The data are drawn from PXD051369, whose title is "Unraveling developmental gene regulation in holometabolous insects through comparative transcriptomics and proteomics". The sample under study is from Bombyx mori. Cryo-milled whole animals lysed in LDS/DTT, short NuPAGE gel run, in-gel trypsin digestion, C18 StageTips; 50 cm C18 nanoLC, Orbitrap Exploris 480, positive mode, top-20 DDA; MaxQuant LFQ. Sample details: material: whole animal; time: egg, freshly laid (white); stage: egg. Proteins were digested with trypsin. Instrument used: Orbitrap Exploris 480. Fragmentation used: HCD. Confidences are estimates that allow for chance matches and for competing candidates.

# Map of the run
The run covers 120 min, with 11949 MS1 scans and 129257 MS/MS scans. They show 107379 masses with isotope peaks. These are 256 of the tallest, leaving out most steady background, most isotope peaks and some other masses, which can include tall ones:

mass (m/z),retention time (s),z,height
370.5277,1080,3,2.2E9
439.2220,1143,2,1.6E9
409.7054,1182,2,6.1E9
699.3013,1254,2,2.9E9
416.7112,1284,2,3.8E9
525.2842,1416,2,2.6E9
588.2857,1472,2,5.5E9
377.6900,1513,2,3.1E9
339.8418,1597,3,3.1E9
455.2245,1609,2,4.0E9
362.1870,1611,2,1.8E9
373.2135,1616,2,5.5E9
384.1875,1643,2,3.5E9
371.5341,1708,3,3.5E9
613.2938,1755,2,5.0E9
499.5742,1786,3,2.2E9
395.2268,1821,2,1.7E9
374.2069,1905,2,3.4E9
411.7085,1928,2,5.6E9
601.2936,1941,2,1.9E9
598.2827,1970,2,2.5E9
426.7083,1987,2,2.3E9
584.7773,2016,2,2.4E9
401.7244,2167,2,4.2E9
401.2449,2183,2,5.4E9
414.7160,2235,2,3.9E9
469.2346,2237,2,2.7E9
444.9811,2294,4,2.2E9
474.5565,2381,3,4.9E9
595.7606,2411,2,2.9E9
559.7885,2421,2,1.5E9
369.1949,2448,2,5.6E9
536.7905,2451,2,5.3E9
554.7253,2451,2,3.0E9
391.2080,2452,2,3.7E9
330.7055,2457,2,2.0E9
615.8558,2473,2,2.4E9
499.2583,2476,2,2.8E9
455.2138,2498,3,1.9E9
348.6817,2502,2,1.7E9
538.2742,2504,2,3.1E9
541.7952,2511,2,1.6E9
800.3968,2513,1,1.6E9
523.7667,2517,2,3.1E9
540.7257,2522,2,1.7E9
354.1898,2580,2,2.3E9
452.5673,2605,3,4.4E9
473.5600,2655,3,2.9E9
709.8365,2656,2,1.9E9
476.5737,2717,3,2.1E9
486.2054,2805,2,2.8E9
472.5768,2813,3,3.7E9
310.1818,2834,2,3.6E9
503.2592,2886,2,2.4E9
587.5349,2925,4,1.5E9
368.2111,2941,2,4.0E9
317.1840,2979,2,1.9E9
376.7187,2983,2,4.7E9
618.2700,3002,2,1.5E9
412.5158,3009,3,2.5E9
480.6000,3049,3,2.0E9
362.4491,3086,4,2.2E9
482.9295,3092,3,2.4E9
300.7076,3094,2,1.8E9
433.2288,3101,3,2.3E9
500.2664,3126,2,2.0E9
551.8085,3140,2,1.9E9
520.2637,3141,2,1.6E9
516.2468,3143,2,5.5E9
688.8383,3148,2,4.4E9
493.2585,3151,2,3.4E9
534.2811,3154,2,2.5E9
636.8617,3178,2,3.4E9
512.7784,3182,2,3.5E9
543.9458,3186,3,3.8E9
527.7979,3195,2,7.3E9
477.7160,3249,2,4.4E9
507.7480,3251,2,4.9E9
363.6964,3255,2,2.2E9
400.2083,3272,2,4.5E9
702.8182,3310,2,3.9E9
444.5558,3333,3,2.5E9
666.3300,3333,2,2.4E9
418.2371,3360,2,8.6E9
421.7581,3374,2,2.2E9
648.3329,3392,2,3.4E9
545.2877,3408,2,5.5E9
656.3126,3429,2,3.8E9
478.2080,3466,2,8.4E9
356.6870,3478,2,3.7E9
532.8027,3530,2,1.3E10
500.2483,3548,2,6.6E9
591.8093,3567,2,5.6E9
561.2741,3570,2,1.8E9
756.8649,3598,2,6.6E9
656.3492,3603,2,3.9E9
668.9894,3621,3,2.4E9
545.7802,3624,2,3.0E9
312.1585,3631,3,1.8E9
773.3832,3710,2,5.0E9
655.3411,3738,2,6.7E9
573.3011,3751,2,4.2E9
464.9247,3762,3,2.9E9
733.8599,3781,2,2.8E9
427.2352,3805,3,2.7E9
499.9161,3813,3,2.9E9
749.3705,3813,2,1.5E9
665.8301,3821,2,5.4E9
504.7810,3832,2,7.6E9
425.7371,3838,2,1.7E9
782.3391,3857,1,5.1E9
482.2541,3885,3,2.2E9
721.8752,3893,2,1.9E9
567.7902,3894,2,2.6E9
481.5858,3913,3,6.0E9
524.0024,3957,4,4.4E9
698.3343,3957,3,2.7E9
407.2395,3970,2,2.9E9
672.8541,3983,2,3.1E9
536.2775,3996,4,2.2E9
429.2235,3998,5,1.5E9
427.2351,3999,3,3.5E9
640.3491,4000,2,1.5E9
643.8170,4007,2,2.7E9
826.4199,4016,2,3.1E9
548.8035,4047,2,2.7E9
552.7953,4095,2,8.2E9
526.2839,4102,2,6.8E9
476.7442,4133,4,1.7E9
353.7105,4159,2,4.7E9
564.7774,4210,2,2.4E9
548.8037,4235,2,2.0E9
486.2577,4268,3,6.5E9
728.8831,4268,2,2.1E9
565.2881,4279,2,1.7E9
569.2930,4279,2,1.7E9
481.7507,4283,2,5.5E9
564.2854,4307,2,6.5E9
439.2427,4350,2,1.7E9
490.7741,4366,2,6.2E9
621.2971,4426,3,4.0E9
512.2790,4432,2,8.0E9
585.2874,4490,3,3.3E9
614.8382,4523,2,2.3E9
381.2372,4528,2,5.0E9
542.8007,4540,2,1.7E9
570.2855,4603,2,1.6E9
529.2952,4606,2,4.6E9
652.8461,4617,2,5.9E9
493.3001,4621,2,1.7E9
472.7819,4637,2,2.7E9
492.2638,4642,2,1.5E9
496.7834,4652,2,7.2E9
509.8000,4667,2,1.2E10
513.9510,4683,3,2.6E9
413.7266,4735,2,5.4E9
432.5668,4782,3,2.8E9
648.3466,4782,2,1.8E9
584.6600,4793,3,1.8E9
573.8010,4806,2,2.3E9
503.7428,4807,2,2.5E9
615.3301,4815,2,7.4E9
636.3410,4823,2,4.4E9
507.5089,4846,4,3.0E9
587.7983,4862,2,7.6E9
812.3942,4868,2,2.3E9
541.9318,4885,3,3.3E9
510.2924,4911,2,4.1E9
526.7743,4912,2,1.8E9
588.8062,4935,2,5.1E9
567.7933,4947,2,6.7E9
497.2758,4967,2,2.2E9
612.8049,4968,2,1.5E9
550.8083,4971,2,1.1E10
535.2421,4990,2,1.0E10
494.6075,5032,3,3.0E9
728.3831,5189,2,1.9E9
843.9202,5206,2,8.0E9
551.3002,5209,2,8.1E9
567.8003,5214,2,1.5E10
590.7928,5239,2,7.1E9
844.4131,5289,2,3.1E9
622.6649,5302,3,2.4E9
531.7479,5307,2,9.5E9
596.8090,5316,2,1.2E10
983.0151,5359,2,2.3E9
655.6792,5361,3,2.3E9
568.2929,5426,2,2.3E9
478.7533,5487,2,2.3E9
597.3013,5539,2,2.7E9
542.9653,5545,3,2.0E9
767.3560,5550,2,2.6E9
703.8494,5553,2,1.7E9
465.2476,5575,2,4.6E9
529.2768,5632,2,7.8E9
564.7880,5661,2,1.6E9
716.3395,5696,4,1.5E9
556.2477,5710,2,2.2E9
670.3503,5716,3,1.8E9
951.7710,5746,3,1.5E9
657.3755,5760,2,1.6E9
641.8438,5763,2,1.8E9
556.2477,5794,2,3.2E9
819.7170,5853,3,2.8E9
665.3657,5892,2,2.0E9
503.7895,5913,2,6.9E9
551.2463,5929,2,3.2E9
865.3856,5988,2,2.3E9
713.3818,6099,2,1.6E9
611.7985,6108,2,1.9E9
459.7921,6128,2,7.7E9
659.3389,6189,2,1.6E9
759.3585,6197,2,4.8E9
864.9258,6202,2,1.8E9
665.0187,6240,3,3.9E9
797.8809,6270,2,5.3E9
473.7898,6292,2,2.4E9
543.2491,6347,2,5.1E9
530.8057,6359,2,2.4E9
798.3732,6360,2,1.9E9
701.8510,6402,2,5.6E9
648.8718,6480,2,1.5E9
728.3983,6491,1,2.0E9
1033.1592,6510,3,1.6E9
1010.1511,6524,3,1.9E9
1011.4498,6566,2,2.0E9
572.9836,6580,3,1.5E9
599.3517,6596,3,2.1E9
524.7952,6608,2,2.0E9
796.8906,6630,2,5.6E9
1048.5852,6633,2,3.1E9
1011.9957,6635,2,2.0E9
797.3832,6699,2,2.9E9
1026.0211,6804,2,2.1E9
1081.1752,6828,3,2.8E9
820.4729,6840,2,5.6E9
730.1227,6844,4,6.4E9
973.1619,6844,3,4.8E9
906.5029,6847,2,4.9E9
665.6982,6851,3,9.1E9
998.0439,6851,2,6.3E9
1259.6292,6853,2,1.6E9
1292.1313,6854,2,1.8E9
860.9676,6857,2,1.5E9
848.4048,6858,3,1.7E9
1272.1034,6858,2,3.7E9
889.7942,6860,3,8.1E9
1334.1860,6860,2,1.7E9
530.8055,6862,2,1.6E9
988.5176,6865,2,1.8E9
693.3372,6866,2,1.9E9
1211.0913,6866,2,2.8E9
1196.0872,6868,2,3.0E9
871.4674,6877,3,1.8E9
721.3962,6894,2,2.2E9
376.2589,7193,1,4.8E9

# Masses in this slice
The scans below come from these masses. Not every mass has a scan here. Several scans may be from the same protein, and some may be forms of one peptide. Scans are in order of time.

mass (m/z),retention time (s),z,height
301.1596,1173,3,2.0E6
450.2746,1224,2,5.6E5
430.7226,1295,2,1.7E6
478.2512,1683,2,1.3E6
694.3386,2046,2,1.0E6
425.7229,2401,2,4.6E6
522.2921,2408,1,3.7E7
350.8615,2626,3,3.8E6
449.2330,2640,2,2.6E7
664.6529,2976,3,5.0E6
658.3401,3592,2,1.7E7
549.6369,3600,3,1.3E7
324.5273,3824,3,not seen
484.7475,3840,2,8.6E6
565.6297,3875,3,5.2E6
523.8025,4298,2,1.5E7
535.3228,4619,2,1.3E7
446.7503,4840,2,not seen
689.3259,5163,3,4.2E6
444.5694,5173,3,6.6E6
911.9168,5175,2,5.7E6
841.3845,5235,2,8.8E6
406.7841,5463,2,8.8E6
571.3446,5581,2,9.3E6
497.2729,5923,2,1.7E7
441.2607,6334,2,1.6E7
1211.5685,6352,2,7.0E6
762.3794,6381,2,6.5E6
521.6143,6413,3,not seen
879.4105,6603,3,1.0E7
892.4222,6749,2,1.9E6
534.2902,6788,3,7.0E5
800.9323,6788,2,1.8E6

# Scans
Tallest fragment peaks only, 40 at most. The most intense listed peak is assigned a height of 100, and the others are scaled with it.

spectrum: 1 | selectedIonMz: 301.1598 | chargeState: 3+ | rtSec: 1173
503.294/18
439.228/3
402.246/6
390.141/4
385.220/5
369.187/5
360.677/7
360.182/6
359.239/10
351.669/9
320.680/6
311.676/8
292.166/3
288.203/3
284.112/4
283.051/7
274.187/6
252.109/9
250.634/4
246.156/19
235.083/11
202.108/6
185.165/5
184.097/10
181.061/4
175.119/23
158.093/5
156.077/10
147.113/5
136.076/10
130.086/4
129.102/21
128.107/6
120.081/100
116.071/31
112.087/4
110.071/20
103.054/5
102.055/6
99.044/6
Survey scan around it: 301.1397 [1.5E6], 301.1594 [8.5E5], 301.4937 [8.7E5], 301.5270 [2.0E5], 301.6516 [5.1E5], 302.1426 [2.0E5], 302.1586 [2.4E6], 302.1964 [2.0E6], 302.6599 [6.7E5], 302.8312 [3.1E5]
Best match: FNHTQVR
Certainty: almost certain
Protein: Putative inorganic phosphate cotransporter (100500932, A0A8R2C5L9)
Labelled peaks: {"Imm-H": 110.071, "Imm-R-NH3": 112.087, "Imm-F": 120.081, "y(1)-NH3": 158.093, "y(1)": 175.119, "internal-NH": 252.109, "y(2)": 274.187, "y(5)-H2O^2": 311.676, "y(5)^2": 320.680, "y(6)-NH3^2": 369.187, "y(3)-NH3": 385.220, "y(3)": 402.246, "y(4)": 503.294}

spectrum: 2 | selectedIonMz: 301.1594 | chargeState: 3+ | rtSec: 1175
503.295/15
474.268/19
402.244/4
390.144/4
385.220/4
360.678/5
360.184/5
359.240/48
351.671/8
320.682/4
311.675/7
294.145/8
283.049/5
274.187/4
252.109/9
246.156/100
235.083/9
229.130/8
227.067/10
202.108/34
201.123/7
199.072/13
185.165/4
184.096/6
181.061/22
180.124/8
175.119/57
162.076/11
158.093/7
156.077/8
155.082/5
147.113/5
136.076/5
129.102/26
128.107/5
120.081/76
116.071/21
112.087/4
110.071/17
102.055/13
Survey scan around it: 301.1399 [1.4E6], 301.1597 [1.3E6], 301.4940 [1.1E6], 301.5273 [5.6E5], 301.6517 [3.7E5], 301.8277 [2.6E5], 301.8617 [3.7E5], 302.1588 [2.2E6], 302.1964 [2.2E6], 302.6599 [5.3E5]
Same precursor as scan 1 and at about the same time. Shared peaks include scan 1's y(1), y(2), y(3), y(4) and y(5)^2.
Best match: FNHTQVR
Certainty: almost certain
Protein: Putative inorganic phosphate cotransporter (100500932, A0A8R2C5L9)
Labelled peaks: {"Imm-H": 110.071, "Imm-R-NH3": 112.087, "Imm-F": 120.081, "y(1)-NH3": 158.093, "y(1)": 175.119, "y(2)": 274.187, "y(5)-H2O^2": 311.675, "y(5)^2": 320.682, "y(3)-NH3": 385.220, "y(3)": 402.244, "y(4)": 503.295}

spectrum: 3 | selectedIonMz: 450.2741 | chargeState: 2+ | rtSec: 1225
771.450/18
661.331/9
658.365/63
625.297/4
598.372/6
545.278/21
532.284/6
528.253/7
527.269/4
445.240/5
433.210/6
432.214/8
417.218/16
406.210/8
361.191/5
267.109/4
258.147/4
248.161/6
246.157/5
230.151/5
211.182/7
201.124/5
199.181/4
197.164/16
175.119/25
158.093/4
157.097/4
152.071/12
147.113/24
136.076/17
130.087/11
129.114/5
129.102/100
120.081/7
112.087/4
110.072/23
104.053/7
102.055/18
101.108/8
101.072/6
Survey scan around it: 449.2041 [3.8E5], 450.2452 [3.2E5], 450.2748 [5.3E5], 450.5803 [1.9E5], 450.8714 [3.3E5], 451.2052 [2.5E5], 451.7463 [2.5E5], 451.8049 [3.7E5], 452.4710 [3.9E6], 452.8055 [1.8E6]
Best match: KILQGGGAR
Certainty: almost certain
Protein: Vacuolar protein sorting-associated protein 35 (A0A8R2G9L0)
Labelled peaks: {"Imm-Q": 101.072, "a(1)": 101.108, "Imm-R-NH3": 112.087, "Imm-R": 129.114, "y(1)-NH3": 158.093, "y(1)": 175.119, "y(2)": 246.157, "y(5)": 417.218, "y(6)-NH3": 528.253, "y(6)": 545.278, "y(7)": 658.365, "y(8)": 771.450}

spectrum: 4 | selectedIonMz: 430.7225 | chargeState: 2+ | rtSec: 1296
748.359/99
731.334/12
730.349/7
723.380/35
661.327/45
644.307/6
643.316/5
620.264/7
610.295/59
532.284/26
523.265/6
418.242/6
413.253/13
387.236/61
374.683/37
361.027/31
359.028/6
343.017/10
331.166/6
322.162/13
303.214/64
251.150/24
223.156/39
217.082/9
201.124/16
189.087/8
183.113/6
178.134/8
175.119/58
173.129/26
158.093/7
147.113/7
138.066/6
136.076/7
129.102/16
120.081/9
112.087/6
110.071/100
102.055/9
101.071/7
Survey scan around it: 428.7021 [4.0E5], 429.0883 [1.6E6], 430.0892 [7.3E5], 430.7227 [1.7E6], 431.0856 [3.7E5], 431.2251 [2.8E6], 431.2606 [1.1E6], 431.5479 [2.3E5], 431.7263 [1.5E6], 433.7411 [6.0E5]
Best match: HLSYQGR
Certainty: almost certain
Protein: Vacuolar protein sorting-associated protein 35 (A0A8R2G9L0)
Labelled peaks: {"Imm-Q": 101.071, "Imm-H": 110.071, "Imm-R-NH3": 112.087, "Imm-Y": 136.076, "y(1)-NH3": 158.093, "y(1)": 175.119, "a(2)": 223.156, "b(2)": 251.150, "y(4)": 523.265, "y(5)": 610.295, "y(6)": 723.380}

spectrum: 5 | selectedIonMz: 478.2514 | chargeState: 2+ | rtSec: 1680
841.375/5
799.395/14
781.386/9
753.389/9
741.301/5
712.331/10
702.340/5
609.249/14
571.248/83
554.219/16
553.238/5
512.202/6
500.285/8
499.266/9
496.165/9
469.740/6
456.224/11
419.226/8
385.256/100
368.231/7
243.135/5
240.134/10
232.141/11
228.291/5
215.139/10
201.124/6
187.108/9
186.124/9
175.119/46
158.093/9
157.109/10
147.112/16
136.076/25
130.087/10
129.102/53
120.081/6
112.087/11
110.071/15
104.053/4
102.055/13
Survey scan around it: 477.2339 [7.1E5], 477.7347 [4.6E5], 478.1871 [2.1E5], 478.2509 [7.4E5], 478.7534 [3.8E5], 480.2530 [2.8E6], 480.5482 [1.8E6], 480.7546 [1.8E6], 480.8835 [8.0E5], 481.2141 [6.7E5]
Best match: RPSDDPLR
Certainty: almost certain
Protein: Proteasome inhibitor PI31 subunit (101736771, A0A8R1WJR8)
Labelled peaks: {"Imm-R-NH3": 112.087, "y(1)-H2O": 157.109, "y(1)-NH3": 158.093, "y(1)": 175.119, "y(3)-NH3": 368.231, "y(3)": 385.256, "b(4)": 456.224, "prec-NH3^2": 469.740, "y(4)": 500.285, "internal-PSDDP": 512.202, "b(5)-H2O": 553.238, "b(5)-NH3": 554.219, "b(5)": 571.248, "y(6)": 702.340, "a(7)": 753.389, "b(7)": 781.386, "y(7)": 799.395}

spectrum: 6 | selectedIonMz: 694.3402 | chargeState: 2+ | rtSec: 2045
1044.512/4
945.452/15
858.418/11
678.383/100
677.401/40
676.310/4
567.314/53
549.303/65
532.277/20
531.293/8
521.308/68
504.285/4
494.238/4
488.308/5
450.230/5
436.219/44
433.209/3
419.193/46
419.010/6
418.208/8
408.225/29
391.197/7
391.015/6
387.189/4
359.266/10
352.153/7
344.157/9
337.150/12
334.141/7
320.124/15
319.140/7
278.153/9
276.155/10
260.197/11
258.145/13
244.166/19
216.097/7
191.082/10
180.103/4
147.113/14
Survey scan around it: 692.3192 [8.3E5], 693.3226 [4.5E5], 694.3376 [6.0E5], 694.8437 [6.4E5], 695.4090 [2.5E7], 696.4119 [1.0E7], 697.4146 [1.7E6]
Best match: TNQVSPVEEQEK
Certainty: highly likely
Protein: Vacuolar protein sorting-associated protein 35 (A0A8R2G9L0)
Labelled peaks: {"y(1)": 147.113, "b(2)": 216.097, "y(2)-H2O": 258.145, "y(2)": 276.155, "b(3)": 344.157, "y(3)-NH3": 387.189, "y(7)": 858.418, "y(8)": 945.452, "y(9)": 1044.512}

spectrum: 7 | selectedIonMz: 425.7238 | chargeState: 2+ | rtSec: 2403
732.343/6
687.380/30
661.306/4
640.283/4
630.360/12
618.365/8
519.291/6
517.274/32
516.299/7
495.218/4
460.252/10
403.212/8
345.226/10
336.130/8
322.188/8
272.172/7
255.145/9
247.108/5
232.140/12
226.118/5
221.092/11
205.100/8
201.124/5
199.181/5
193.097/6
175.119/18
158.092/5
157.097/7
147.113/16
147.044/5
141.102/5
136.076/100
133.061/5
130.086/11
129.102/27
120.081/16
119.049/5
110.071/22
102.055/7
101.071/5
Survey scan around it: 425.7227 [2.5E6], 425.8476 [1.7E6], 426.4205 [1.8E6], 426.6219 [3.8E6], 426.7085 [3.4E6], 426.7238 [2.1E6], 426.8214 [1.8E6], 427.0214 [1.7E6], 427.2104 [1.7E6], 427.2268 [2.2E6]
Best match: YGLGTSPR
Certainty: almost certain
Protein: Elongator complex protein 3 (A0A8R2ANS5)
Labelled peaks: {"Imm-Y": 136.076, "y(1)-NH3": 158.092, "y(1)": 175.119, "a(2)": 193.097, "b(2)": 221.092, "y(2)-NH3": 255.145, "y(2)": 272.172, "y(4)": 460.252, "y(5)": 517.274, "y(6)": 630.360, "y(7)": 687.380}

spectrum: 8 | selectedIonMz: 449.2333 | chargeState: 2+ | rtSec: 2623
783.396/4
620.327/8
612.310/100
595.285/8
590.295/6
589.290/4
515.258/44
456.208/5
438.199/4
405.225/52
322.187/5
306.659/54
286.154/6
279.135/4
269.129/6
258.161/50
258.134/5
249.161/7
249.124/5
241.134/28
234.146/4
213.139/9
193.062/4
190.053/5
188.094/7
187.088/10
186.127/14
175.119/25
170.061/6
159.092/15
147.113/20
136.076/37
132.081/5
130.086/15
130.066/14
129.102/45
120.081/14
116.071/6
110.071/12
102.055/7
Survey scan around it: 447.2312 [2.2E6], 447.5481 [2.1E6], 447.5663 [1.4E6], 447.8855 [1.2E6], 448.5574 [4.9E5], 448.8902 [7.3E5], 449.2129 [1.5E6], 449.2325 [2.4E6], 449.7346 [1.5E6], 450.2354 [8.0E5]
Best match: WVPPNER
Certainty: highly likely
Protein: Putative inorganic phosphate cotransporter (100500932, A0A8R2C5L9)
Labelled peaks: {"Imm-E": 102.055, "Imm-W": 159.092, "y(1)": 175.119, "y(4)-H2O^2": 249.124, "y(4)^2": 258.134, "a(2)": 258.161, "b(2)": 286.154, "y(5)^2": 306.659, "internal-PPNE": 438.199, "y(4)": 515.258, "y(5)-NH3": 595.285, "y(5)": 612.310}

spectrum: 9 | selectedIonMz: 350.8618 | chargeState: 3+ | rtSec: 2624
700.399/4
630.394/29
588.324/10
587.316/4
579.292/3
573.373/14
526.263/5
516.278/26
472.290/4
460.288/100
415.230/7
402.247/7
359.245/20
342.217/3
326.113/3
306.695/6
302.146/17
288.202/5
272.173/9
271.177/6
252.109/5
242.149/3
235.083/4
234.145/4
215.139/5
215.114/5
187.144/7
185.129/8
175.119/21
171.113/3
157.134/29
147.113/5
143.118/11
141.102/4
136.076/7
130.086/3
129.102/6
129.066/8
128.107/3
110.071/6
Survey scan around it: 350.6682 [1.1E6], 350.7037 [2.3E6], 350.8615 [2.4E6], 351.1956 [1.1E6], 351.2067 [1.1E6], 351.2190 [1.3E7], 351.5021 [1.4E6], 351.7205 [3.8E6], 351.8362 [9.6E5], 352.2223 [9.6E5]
Best match: VNHLDISPR
Certainty: highly likely
Protein: Putative inorganic phosphate cotransporter (100500932, A0A8R2C5L9)
Labelled peaks: {"Imm-H": 110.071, "y(1)": 175.119, "y(2)": 272.173, "y(4)": 472.290, "b(5)": 579.292, "y(5)": 587.316, "y(6)": 700.399}
Another precursor seems to contribute: AGITAIR, 2+, precursor 351.22. Ions: b(2) 129.066, b(3) 242.149, y(2) 288.202, y(4) 460.288, y(5) 573.373, y(6) 630.394

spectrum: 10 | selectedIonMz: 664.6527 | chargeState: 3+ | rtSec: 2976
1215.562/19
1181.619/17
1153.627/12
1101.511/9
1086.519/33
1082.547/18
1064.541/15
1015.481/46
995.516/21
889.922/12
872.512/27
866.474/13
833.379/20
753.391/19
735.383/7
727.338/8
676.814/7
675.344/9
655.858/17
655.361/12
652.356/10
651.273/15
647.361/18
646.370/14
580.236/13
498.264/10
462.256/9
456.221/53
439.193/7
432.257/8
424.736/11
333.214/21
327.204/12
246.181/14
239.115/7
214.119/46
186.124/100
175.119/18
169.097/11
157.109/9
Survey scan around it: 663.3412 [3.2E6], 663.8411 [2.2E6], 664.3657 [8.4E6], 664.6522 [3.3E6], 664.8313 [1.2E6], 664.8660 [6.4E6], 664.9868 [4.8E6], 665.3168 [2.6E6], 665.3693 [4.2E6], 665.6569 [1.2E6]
Best match: NVLPDTHEAPNENEGTVR
Certainty: almost certain
Protein: Vacuolar protein sorting-associated protein 35 (A0A8R2G9L0)
Labelled peaks: {"y(1)-H2O": 157.109, "internal-AP": 169.097, "y(1)": 175.119, "a(2)": 186.124, "b(2)": 214.119, "internal-TH": 239.115, "b(3)": 327.204, "y(4)": 432.257, "internal-THEA": 439.193, "internal-PDTHE": 580.236, "internal-PDTHEA": 651.273, "y(6)": 675.344, "y(12)^2": 676.814, "y(13)^2": 727.338, "y(15)^2": 833.379, "y(16)^2": 889.922, "y(9)": 1015.481, "y(10)": 1086.519, "y(11)": 1215.562}
Another precursor seems to contribute: RPSDPVTIESVK, 2+, precursor 664.37. Ions: y(2) 246.181, y(3) 333.214, b(4) 456.221, y(4) 462.256, b(7) 753.391, b(8) 866.474, y(8) 872.512, b(9) 995.516, b(10) 1082.547, b(11) 1181.619

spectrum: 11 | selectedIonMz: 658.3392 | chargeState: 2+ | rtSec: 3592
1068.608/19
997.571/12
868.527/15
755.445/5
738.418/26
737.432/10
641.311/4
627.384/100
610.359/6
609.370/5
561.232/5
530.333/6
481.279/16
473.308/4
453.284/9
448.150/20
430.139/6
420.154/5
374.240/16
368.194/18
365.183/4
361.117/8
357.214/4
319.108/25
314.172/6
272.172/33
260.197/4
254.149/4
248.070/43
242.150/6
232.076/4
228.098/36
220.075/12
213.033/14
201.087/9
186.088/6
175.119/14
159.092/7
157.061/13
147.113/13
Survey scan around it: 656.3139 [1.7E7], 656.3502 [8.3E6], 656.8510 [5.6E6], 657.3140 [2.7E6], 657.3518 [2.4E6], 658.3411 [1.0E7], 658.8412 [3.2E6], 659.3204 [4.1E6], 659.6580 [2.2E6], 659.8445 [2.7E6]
Best match: SC(cam)AELQPGVNIK
Certainty: almost certain
Protein: Vacuolar protein sorting-associated protein 35 (A0A8R2G9L0)
Labelled peaks: {"y(1)": 147.113, "internal-AE": 201.087, "a(2)": 220.075, "internal-C(cam)A": 232.076, "internal-LQ": 242.150, "b(2)": 248.070, "internal-PGV": 254.149, "y(2)": 260.197, "internal-AEL": 314.172, "b(3)": 319.108, "y(3)-NH3": 357.214, "internal-C(cam)AE": 361.117, "internal-PGVN": 368.194, "y(3)": 374.240, "a(4)": 420.154, "b(4)-H2O": 430.139, "b(4)": 448.150, "y(4)": 473.308, "internal-PGVNI": 481.279, "y(5)": 530.333, "b(5)": 561.232, "y(6)-NH3": 610.359, "y(6)": 627.384, "y(7)-NH3": 738.418, "y(7)": 755.445, "y(8)": 868.527, "y(9)": 997.571, "y(10)": 1068.608}

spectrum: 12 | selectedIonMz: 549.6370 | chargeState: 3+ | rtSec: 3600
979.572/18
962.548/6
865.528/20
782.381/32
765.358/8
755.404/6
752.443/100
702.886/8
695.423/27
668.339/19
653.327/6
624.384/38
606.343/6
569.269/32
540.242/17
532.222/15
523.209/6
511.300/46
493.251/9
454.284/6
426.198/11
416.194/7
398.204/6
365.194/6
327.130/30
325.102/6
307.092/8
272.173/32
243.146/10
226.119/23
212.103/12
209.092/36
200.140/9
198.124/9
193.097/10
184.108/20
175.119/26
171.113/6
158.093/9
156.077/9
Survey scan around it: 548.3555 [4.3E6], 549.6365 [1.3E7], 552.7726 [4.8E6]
Best match: RDIENPGLGVPGGLPR
Certainty: highly likely
Protein: Proteasome inhibitor PI31 subunit (101736771, A0A8R1WJR8)
Labelled peaks: {"y(1)-NH3": 158.093, "y(1)": 175.119, "b(3)-H2O^2": 184.108, "internal-PGG": 212.103, "y(2)": 272.173, "y(7)": 695.423, "y(8)": 752.443, "b(7)-NH3": 765.358, "b(7)": 782.381, "y(9)": 865.528}

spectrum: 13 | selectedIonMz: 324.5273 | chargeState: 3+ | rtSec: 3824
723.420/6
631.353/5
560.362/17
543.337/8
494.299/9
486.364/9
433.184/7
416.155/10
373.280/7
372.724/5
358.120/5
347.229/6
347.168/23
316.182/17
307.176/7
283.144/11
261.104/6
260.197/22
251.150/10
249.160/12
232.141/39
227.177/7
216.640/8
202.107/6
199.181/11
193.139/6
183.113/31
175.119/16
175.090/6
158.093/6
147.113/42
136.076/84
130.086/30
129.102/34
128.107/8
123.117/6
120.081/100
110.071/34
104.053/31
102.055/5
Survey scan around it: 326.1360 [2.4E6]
Best match: QVLHFSIK
Certainty: almost certain
Protein: Putative inorganic phosphate cotransporter (100500932, A0A8R2C5L9)
Labelled peaks: {"Imm-H": 110.071, "Imm-F": 120.081, "y(1)-H2O": 129.102, "y(1)-NH3": 130.086, "y(1)": 147.113, "y(2)": 260.197, "y(5)-H2O^2": 307.176, "y(5)^2": 316.182, "y(3)": 347.229, "y(6)^2": 372.724, "y(4)": 494.299, "y(5)": 631.353}

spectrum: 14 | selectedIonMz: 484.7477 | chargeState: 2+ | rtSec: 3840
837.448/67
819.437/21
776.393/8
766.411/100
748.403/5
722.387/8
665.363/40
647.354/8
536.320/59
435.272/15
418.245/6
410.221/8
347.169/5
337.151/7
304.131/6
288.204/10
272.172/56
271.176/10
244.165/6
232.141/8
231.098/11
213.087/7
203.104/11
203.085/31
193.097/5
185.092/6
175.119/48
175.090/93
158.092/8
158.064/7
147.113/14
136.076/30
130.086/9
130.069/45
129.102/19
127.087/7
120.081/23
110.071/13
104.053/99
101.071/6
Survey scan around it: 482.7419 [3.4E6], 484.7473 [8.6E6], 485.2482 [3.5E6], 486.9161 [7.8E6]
Best match: MATETFLR
Certainty: almost certain
Protein: Golgi to ER traffic protein 4-like protein (A0A8R2AMN2)
Labelled peaks: {"Imm-M": 104.053, "Imm-F": 120.081, "y(1)-NH3": 158.092, "a(2)": 175.090, "y(1)": 175.119, "b(2)": 203.085, "internal-TE-CO": 203.104, "internal-TE-H2O": 213.087, "internal-TE": 231.098, "y(2)-NH3": 271.176, "y(2)": 288.204, "b(3)": 304.131, "y(7)-H2O^2": 410.221, "y(3)-NH3": 418.245, "y(3)": 435.272, "y(4)": 536.320, "y(5)-H2O": 647.354, "y(5)": 665.363, "y(6)-H2O": 748.403, "y(6)": 766.411, "y(7)-H2O": 819.437, "y(7)": 837.448}

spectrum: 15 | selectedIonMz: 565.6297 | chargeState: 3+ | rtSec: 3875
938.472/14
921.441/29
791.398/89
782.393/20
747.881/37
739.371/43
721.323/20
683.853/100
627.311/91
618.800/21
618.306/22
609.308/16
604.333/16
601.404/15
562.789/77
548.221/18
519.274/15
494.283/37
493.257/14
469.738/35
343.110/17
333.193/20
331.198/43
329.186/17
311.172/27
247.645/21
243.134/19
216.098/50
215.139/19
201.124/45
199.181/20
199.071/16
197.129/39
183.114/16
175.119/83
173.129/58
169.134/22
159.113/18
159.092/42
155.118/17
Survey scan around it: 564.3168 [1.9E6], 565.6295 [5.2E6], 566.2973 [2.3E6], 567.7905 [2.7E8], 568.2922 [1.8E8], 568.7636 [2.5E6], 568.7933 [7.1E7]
Best match: LSQLESVTVEDYRR
Certainty: almost certain
Protein: Vacuolar protein sorting-associated protein 35 (A0A8R2G9L0)
Labelled peaks: {"a(2)": 173.129, "y(1)": 175.119, "b(2)-H2O": 183.114, "b(2)": 201.124, "internal-LE-CO": 215.139, "internal-SQ": 216.098, "internal-LE": 243.134, "y(3)^2": 247.645, "b(3)-H2O": 311.172, "b(3)": 329.186, "y(7)^2": 469.738, "y(3)": 494.283, "y(8)^2": 519.274, "y(9)^2": 562.789, "y(4)": 609.308, "y(10)-H2O^2": 618.306, "y(10)-NH3^2": 618.800, "y(10)^2": 627.311, "y(11)^2": 683.853, "y(5)-NH3": 721.323, "y(12)-NH3^2": 739.371, "y(12)^2": 747.881, "y(13)-H2O^2": 782.393, "y(13)^2": 791.398, "y(7)-NH3": 921.441, "y(7)": 938.472}

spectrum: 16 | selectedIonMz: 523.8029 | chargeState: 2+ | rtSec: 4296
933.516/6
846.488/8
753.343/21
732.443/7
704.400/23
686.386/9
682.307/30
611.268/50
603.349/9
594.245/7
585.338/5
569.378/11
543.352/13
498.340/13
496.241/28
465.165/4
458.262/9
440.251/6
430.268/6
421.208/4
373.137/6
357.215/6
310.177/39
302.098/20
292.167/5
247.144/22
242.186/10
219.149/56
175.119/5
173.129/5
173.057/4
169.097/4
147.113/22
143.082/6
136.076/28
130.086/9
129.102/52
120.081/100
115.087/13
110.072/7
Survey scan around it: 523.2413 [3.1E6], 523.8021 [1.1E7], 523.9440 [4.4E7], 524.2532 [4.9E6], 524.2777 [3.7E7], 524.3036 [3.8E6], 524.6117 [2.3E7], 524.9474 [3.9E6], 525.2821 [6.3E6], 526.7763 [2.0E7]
Best match: LSNYAPLIR
Certainty: highly likely
Protein: Vacuolar protein sorting-associated protein 35 (A0A8R2G9L0)
Labelled peaks: {"Imm-Y": 136.076, "a(2)": 173.129, "y(1)": 175.119, "y(8)-H2O^2": 458.262, "y(4)": 498.340, "y(5)": 569.378, "y(6)": 732.443, "y(7)": 846.488, "y(8)": 933.516}

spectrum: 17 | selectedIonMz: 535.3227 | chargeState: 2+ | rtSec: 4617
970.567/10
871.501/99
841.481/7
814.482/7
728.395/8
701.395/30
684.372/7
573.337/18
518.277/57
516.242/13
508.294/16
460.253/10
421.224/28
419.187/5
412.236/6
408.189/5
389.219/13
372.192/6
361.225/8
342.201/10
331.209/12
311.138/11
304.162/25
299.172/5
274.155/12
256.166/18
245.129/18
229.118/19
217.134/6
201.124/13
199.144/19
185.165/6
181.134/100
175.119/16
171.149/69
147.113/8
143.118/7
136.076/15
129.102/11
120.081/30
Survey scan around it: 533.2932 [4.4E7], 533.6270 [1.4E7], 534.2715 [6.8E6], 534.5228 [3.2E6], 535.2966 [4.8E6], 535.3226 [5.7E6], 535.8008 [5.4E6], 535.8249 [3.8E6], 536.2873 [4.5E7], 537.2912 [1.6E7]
Best match: VVGLQLEGVR
Certainty: almost certain
Protein: Putative cuticle protein (BmorCPG20, C0H6E7)
Labelled peaks: {"a(2)": 171.149, "y(1)": 175.119, "b(2)-H2O": 181.134, "b(2)": 199.144, "b(3)": 256.166, "internal-GLQ": 299.172, "y(3)": 331.209, "y(4)": 460.253, "y(5)": 573.337, "y(6)-NH3": 684.372, "y(6)": 701.395, "y(7)": 814.482, "y(8)": 871.501, "y(9)": 970.567}

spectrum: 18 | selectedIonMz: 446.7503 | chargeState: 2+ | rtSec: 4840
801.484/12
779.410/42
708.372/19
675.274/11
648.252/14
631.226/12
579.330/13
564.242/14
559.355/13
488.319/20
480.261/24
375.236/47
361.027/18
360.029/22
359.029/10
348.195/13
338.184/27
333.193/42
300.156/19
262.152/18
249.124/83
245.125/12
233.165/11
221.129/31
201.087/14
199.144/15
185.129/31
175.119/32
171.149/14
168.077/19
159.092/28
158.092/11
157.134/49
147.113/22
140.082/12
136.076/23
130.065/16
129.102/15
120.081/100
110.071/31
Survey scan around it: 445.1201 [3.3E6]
Best match: IAEVFWK
Certainty: almost certain
Protein: Golgi to ER traffic protein 4-like protein (A0A8R2AMN2)
Labelled peaks: {"Imm-F": 120.081, "y(1)-H2O": 129.102, "y(1)": 147.113, "a(2)": 157.134, "Imm-W": 159.092, "b(2)": 185.129, "internal-AEV": 300.156, "y(2)": 333.193, "y(3)": 480.261, "y(4)": 579.330, "y(5)": 708.372, "y(6)": 779.410}

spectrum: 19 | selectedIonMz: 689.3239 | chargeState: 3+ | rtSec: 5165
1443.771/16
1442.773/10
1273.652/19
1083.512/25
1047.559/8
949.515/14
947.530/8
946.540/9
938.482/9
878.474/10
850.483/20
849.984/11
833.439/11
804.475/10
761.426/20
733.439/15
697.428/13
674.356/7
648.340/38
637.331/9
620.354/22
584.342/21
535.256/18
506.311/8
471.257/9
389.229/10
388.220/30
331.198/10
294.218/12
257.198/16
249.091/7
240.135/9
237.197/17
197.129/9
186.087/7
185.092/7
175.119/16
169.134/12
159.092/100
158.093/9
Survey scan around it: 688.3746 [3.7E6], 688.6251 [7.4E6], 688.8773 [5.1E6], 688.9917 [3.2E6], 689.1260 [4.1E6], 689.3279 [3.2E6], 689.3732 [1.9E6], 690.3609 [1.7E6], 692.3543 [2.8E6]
Best match: unknown

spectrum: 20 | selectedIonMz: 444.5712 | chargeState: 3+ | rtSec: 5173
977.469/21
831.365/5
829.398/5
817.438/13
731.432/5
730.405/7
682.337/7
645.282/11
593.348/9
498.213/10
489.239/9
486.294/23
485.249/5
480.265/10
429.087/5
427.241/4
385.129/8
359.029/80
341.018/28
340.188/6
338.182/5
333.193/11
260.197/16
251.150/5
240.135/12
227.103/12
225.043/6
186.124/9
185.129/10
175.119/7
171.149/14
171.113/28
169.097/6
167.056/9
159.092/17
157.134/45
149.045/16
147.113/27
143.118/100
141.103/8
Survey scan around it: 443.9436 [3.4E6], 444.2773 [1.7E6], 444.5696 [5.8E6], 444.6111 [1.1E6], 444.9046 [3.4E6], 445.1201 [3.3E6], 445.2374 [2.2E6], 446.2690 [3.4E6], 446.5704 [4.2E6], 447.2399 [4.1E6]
Best match: AVALC(cam)SHLFWK
Certainty: almost certain
Protein: Vacuolar protein sorting-associated protein 35 (A0A8R2G9L0)
Labelled peaks: {"a(2)": 143.118, "y(1)": 147.113, "Imm-W": 159.092, "b(2)": 171.113, "y(2)": 333.193, "internal-SHL": 338.182, "internal-C(cam)SH": 385.129, "y(3)": 480.265, "internal-SHLF": 485.249, "y(7)^2": 489.239, "internal-LC(cam)SH": 498.213, "y(4)": 593.348, "y(5)": 730.405, "y(6)": 817.438, "y(7)": 977.469}

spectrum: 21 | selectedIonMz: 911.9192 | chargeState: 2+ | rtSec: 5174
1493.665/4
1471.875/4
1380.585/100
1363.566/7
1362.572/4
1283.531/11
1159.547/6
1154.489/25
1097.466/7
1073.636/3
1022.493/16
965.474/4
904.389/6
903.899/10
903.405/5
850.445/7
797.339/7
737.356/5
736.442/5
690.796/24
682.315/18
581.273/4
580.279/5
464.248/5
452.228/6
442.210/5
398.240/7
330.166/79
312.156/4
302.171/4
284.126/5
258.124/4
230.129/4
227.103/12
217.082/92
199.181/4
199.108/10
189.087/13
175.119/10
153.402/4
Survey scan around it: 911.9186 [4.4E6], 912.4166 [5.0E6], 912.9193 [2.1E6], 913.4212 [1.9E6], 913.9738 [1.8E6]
Best match: SELLPEGWNDTENYR
Certainty: almost certain
Protein: Proteasome inhibitor PI31 subunit (101736771, A0A8R1WJR8)
Labelled peaks: {"y(1)": 175.119, "a(2)": 189.087, "internal-PE-CO": 199.108, "b(2)": 217.082, "internal-PE": 227.103, "internal-PEG": 284.126, "a(3)": 302.171, "b(3)-H2O": 312.156, "b(3)": 330.166, "y(3)": 452.228, "y(4)": 581.273, "y(5)": 682.315, "y(11)^2": 690.796, "y(6)": 797.339, "prec-NH3^2": 903.405, "prec-NH3^2+i": 903.899, "y(8)": 1097.466, "y(9)": 1154.489, "y(10)": 1283.531, "y(11)-H2O": 1362.572, "y(11)-NH3": 1363.566, "y(11)": 1380.585, "y(12)": 1493.665}

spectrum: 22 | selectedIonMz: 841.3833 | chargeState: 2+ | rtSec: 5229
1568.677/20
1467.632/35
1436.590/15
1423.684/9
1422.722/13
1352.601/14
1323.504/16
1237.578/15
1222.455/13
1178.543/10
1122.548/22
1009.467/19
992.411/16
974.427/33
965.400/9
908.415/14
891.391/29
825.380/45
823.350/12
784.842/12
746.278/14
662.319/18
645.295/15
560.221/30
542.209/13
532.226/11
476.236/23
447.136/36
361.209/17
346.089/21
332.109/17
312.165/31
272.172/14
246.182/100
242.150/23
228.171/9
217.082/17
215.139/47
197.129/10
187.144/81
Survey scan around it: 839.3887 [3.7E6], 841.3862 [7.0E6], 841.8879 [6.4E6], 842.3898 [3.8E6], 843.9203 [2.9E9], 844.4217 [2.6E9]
Best match: no peptide assigned

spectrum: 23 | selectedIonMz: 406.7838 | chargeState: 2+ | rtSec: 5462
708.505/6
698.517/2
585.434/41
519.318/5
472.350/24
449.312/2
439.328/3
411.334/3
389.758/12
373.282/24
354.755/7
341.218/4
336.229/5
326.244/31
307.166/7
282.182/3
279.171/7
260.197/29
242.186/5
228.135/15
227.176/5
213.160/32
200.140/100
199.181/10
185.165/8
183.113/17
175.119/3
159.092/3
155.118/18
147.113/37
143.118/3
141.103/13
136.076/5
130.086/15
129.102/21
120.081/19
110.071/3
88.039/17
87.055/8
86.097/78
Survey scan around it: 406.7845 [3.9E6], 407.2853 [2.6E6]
Best match: NILVLIK
Certainty: almost certain
Protein: Vacuolar protein sorting-associated protein 35 (A0A8R2G9L0)
Labelled peaks: {"Imm-L/I": 86.097, "a(1)": 87.055, "y(1)-H2O": 129.102, "y(1)-NH3": 130.086, "y(1)": 147.113, "internal-LV-CO": 185.165, "internal-IL-CO": 199.181, "a(2)": 200.140, "internal-LV": 213.160, "internal-IL": 227.176, "b(2)": 228.135, "y(2)-H2O": 242.186, "y(2)": 260.197, "internal-ILV": 326.244, "b(3)": 341.218, "y(3)": 373.282, "internal-ILVL": 439.328, "y(4)": 472.350, "y(5)": 585.434, "y(6)": 698.517}

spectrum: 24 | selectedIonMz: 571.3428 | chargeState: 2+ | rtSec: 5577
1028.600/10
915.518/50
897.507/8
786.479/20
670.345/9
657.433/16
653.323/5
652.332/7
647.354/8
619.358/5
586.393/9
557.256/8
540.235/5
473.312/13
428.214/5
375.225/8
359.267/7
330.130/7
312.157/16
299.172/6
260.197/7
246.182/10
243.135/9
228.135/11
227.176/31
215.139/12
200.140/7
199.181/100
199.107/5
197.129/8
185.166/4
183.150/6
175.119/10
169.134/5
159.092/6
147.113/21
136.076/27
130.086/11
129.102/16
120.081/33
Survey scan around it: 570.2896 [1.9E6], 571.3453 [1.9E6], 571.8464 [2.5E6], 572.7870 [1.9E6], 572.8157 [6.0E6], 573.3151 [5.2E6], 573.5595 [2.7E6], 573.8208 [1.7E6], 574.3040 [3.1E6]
Best match: LLEEALNIVK
Certainty: almost certain
Protein: Vacuolar protein sorting-associated protein 35 (A0A8R2G9L0)
Labelled peaks: {"y(1)-H2O": 129.102, "y(1)-NH3": 130.086, "y(1)": 147.113, "a(2)": 199.181, "internal-LN-CO": 200.140, "internal-LE-CO": 215.139, "b(2)": 227.176, "internal-LN": 228.135, "internal-LE": 243.135, "y(2)": 246.182, "internal-ALN": 299.172, "internal-EEA": 330.130, "y(3)": 359.267, "internal-EALN": 428.214, "y(4)": 473.312, "y(5)": 586.393, "y(6)": 657.433, "y(7)": 786.479, "y(8)-H2O": 897.507, "y(8)": 915.518, "y(9)": 1028.600}

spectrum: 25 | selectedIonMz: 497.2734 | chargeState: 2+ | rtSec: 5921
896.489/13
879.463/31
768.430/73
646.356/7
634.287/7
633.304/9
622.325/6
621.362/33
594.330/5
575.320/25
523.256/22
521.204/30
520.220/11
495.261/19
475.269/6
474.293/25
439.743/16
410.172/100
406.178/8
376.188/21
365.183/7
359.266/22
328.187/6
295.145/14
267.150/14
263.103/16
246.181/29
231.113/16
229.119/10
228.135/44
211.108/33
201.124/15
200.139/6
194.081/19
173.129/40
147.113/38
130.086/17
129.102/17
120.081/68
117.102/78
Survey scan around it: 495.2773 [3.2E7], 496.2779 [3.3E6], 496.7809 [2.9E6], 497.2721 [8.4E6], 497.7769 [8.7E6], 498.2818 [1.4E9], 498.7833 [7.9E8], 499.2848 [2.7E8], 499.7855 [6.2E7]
Best match: SLFNALSNK
Certainty: highly likely
Protein: Uncharacterized protein (A0A8R2R013)
Labelled peaks: {"Imm-F": 120.081, "y(1)-H2O": 129.102, "y(1)-NH3": 130.086, "y(1)": 147.113, "a(2)": 173.129, "b(2)": 201.124, "b(6)": 646.356}

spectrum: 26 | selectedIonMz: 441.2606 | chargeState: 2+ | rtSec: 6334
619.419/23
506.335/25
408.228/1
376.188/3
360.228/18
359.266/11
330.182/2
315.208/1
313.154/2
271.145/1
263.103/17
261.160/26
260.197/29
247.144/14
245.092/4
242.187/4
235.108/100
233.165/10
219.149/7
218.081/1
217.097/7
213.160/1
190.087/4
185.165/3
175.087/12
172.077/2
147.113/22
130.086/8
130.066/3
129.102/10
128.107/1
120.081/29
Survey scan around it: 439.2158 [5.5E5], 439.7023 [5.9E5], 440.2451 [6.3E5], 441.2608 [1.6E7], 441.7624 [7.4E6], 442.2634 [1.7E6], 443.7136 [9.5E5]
Best match: DFIFVIK
Certainty: almost certain
Protein: Proteasome inhibitor PI31 subunit (101736771, A0A8R1WJR8)
Labelled peaks: {"Imm-F": 120.081, "y(1)-H2O": 129.102, "y(1)-NH3": 130.086, "y(1)": 147.113, "internal-VI-CO": 185.165, "internal-VI": 213.160, "internal-FV-CO": 219.149, "internal-FI-CO": 233.165, "a(2)": 235.108, "y(2)-H2O": 242.187, "b(2)-H2O": 245.092, "internal-FV": 247.144, "y(2)": 260.197, "internal-FI": 261.160, "b(2)": 263.103, "y(3)": 359.266, "internal-IFV": 360.228, "b(3)": 376.188, "internal-FIF": 408.228, "y(4)": 506.335, "y(5)": 619.419}

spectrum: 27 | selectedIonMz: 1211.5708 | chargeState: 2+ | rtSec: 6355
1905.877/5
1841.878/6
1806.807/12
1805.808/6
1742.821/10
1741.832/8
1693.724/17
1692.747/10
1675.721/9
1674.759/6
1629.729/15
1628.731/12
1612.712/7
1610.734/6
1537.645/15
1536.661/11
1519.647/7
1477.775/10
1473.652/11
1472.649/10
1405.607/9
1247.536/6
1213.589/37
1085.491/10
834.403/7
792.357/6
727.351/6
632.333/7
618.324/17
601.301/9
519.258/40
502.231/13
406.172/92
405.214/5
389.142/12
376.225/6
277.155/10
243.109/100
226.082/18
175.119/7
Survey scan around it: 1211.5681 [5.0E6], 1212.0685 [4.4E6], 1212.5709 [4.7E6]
Best match: unidentified

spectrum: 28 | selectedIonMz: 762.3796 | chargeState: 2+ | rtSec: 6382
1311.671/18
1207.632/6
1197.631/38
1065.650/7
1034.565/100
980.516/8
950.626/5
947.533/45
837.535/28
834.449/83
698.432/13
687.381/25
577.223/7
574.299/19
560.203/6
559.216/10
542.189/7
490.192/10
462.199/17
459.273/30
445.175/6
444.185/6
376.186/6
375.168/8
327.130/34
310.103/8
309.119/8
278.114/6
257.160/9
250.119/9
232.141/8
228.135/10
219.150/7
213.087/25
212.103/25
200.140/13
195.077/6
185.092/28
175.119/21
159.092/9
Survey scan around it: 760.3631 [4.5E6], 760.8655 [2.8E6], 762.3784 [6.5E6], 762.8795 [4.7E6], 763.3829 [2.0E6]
Best match: DPNYSIFLDNIGR
Certainty: almost certain
Protein: Golgi to ER traffic protein 4-like protein (A0A8R2AMN2)
Labelled peaks: {"y(1)": 175.119, "a(2)": 185.092, "b(2)-H2O": 195.077, "internal-NI-CO": 200.140, "internal-PN": 212.103, "b(2)": 213.087, "internal-NI": 228.135, "y(2)": 232.141, "internal-NY-CO": 250.119, "internal-NY": 278.114, "b(3)-H2O": 309.119, "b(3)-NH3": 310.103, "b(3)": 327.130, "internal-PNY": 375.168, "internal-FLD": 376.186, "y(4)": 459.273, "a(4)": 462.199, "b(4)": 490.192, "b(5)-H2O": 559.216, "b(5)-NH3": 560.203, "y(5)": 574.299, "b(5)": 577.223, "y(6)": 687.381, "y(7)": 834.449, "y(8)": 947.533, "y(9)": 1034.565, "y(10)": 1197.631, "y(11)": 1311.671}

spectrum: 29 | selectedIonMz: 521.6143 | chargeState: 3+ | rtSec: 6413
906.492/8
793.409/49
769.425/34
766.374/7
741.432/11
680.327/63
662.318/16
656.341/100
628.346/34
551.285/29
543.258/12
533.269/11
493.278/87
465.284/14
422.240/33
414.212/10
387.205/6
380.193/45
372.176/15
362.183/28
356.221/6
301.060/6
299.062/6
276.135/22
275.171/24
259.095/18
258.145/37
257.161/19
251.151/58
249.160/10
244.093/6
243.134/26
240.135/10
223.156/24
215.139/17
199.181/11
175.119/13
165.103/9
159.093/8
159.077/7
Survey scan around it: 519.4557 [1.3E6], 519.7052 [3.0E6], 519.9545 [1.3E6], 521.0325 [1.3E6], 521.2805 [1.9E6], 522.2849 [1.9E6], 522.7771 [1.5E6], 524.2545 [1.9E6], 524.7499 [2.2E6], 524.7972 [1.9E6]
Best match: HLELYLLEEFQK at M+1
Certainty: almost certain
Protein: Vacuolar protein sorting-associated protein 35 (A0A8R2G9L0)
Labelled peaks: {"internal-LE-CO": 215.139, "a(2)": 223.156, "internal-LE": 243.134, "b(2)": 251.151, "y(2)-H2O": 257.161, "y(2)-NH3": 258.145, "internal-EE": 259.095, "y(2)": 275.171, "internal-FQ": 276.135, "b(3)-H2O": 362.183, "internal-LEE": 372.176, "b(3)": 380.193, "y(3)": 422.240, "a(4)": 465.284, "b(4)": 493.278, "y(4)-H2O": 533.269, "y(4)": 551.285, "a(5)": 628.346, "b(5)": 656.341, "y(5)-H2O": 662.318, "y(5)": 680.327, "a(6)": 741.432, "b(6)": 769.425, "y(6)": 793.409, "y(7)": 906.492}

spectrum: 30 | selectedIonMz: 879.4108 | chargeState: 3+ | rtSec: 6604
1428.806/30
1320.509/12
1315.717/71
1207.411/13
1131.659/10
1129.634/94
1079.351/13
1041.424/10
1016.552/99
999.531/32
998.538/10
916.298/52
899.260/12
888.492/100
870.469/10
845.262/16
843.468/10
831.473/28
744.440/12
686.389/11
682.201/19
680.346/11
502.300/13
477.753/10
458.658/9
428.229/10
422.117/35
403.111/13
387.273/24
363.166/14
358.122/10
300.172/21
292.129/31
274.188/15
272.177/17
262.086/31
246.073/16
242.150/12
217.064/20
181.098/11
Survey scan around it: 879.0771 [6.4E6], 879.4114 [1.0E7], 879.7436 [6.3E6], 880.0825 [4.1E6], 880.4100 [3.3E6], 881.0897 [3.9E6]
Best match: none found

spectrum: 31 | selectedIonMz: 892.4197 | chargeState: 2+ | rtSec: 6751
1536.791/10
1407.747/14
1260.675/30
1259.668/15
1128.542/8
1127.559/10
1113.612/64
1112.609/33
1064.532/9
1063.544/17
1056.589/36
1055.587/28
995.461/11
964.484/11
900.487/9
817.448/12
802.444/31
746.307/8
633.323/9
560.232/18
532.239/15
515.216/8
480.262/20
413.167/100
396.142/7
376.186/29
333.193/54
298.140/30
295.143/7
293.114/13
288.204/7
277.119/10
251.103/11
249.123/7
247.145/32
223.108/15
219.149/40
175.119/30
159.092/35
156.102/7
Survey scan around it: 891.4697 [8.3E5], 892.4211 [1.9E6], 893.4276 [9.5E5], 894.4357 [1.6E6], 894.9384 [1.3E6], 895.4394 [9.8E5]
Best match: SYYELYM(ox)AITDELR at M+1
Certainty: highly likely
Protein: Vacuolar protein sorting-associated protein 35 (A0A8R2G9L0)
Labelled peaks: {"y(1)": 175.119, "a(2)": 223.108, "b(2)": 251.103, "y(2)": 288.204, "y(5)": 633.323, "y(7)": 817.448, "y(8)-CH4SO": 900.487, "y(8)": 964.484, "y(9)-CH4SO": 1063.544, "y(9)": 1127.559}

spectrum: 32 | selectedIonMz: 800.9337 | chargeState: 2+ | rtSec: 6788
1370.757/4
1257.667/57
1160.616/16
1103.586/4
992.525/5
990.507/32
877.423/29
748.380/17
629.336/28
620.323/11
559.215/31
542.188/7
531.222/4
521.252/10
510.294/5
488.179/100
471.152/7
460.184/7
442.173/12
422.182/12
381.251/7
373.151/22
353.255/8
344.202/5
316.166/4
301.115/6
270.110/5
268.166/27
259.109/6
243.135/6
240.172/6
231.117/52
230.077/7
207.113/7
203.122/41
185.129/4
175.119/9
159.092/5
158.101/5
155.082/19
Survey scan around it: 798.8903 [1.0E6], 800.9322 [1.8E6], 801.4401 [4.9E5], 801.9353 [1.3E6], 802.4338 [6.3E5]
Best match: MVLPGILEQVVSC(cam)R
Certainty: almost certain
Protein: Vacuolar protein sorting-associated protein 35 (A0A8R2G9L0)
Labelled peaks: {"internal-PG": 155.082, "y(1)": 175.119, "a(2)": 203.122, "b(2)": 231.117, "internal-LE": 243.135, "internal-LPG": 268.166, "b(3)": 344.202, "internal-LPGI": 381.251, "y(3)": 422.182, "internal-PGILE": 510.294, "y(4)": 521.252, "y(5)": 620.323, "y(11)^2": 629.336, "y(6)": 748.380, "y(7)": 877.423, "y(8)": 990.507, "y(9)": 1103.586, "y(10)": 1160.616, "y(11)": 1257.667, "y(12)": 1370.757}

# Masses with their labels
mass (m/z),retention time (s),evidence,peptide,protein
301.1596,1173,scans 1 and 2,FNHTQVR,Putative inorganic phosphate cotransporter (A0A8R2C5L9)
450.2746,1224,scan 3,KILQGGGAR,Vacuolar protein sorting-associated protein 35 (A0A8R2G9L0)
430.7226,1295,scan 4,HLSYQGR,Vacuolar protein sorting-associated protein 35 (A0A8R2G9L0)
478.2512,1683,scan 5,RPSDDPLR,Proteasome inhibitor PI31 subunit (A0A8R1WJR8)
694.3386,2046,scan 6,TNQVSPVEEQEK,Vacuolar protein sorting-associated protein 35 (A0A8R2G9L0)
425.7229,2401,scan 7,YGLGTSPR,Elongator complex protein 3 (A0A8R2ANS5)
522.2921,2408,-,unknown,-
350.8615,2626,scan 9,VNHLDISPR,Putative inorganic phosphate cotransporter (A0A8R2C5L9)
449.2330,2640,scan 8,WVPPNER,Putative inorganic phosphate cotransporter (A0A8R2C5L9)
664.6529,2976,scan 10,NVLPDTHEAPNENEGTVR,Vacuolar protein sorting-associated protein 35 (A0A8R2G9L0)
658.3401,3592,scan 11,SC(cam)AELQPGVNIK,Vacuolar protein sorting-associated protein 35 (A0A8R2G9L0)
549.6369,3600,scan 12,RDIENPGLGVPGGLPR,Proteasome inhibitor PI31 subunit (A0A8R1WJR8)
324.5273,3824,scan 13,QVLHFSIK,Putative inorganic phosphate cotransporter (A0A8R2C5L9)
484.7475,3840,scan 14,MATETFLR,Golgi to ER traffic protein 4-like protein (A0A8R2AMN2)
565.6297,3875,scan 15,LSQLESVTVEDYRR,Vacuolar protein sorting-associated protein 35 (A0A8R2G9L0)
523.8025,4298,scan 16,LSNYAPLIR,Vacuolar protein sorting-associated protein 35 (A0A8R2G9L0)
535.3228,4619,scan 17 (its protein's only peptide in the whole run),VVGLQLEGVR,BmorCPG20 (rests on one peptide)
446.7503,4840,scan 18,IAEVFWK,Golgi to ER traffic protein 4-like protein (A0A8R2AMN2)
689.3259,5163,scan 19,unknown,-
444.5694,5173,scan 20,AVALC(cam)SHLFWK,Vacuolar protein sorting-associated protein 35 (A0A8R2G9L0)
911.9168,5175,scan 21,SELLPEGWNDTENYR,Proteasome inhibitor PI31 subunit (A0A8R1WJR8)
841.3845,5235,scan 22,unknown,-
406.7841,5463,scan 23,NILVLIK,Vacuolar protein sorting-associated protein 35 (A0A8R2G9L0)
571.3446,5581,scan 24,LLEEALNIVK,Vacuolar protein sorting-associated protein 35 (A0A8R2G9L0)
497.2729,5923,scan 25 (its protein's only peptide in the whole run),SLFNALSNK,Uncharacterized protein (A0A8R2R013) (rests on one peptide)
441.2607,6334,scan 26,DFIFVIK,Proteasome inhibitor PI31 subunit (A0A8R1WJR8)
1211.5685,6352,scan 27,unknown,-
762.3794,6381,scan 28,DPNYSIFLDNIGR,Golgi to ER traffic protein 4-like protein (A0A8R2AMN2)
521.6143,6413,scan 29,HLELYLLEEFQK at M+1,Vacuolar protein sorting-associated protein 35 (A0A8R2G9L0)
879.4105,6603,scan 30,unknown,-
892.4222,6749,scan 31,SYYELYM(ox)AITDELR at M+1,Vacuolar protein sorting-associated protein 35 (A0A8R2G9L0)
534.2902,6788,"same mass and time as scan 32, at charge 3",MVLPGILEQVVSC(cam)R,Vacuolar protein sorting-associated protein 35 (A0A8R2G9L0)
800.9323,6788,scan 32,MVLPGILEQVVSC(cam)R,Vacuolar protein sorting-associated protein 35 (A0A8R2G9L0)

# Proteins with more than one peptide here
- Scans 1, 2, 8, 9 and 13: 4 peptides of Putative inorganic phosphate cotransporter (100500932, A0A8R2C5L9). These scans cover residues 184-190, 317-324, 357-363 and 411-419 of its 521 residues.
- Scans 3, 4, 6, 10, 11, 15, 16, 20, 23, 24, 29, 31 and 32: 13 peptides of Vacuolar protein sorting-associated protein 35 (A0A8R2G9L0). These scans cover residues 18-39, 77-102, 174-191, 241-268, 299-310, 438-460, 542-550 and 696-706 of its 824 residues.
- Scans 5, 12, 21 and 26: 4 peptides of Proteasome inhibitor PI31 subunit (101736771, A0A8R1WJR8). These scans cover residues 58-72, 132-138, 166-173 and 222-237 of its 282 residues.
- Scans 14, 18 and 28: 3 peptides of Golgi to ER traffic protein 4-like protein (A0A8R2AMN2). These scans cover residues 134-140, 196-203 and 256-268 of its 316 residues.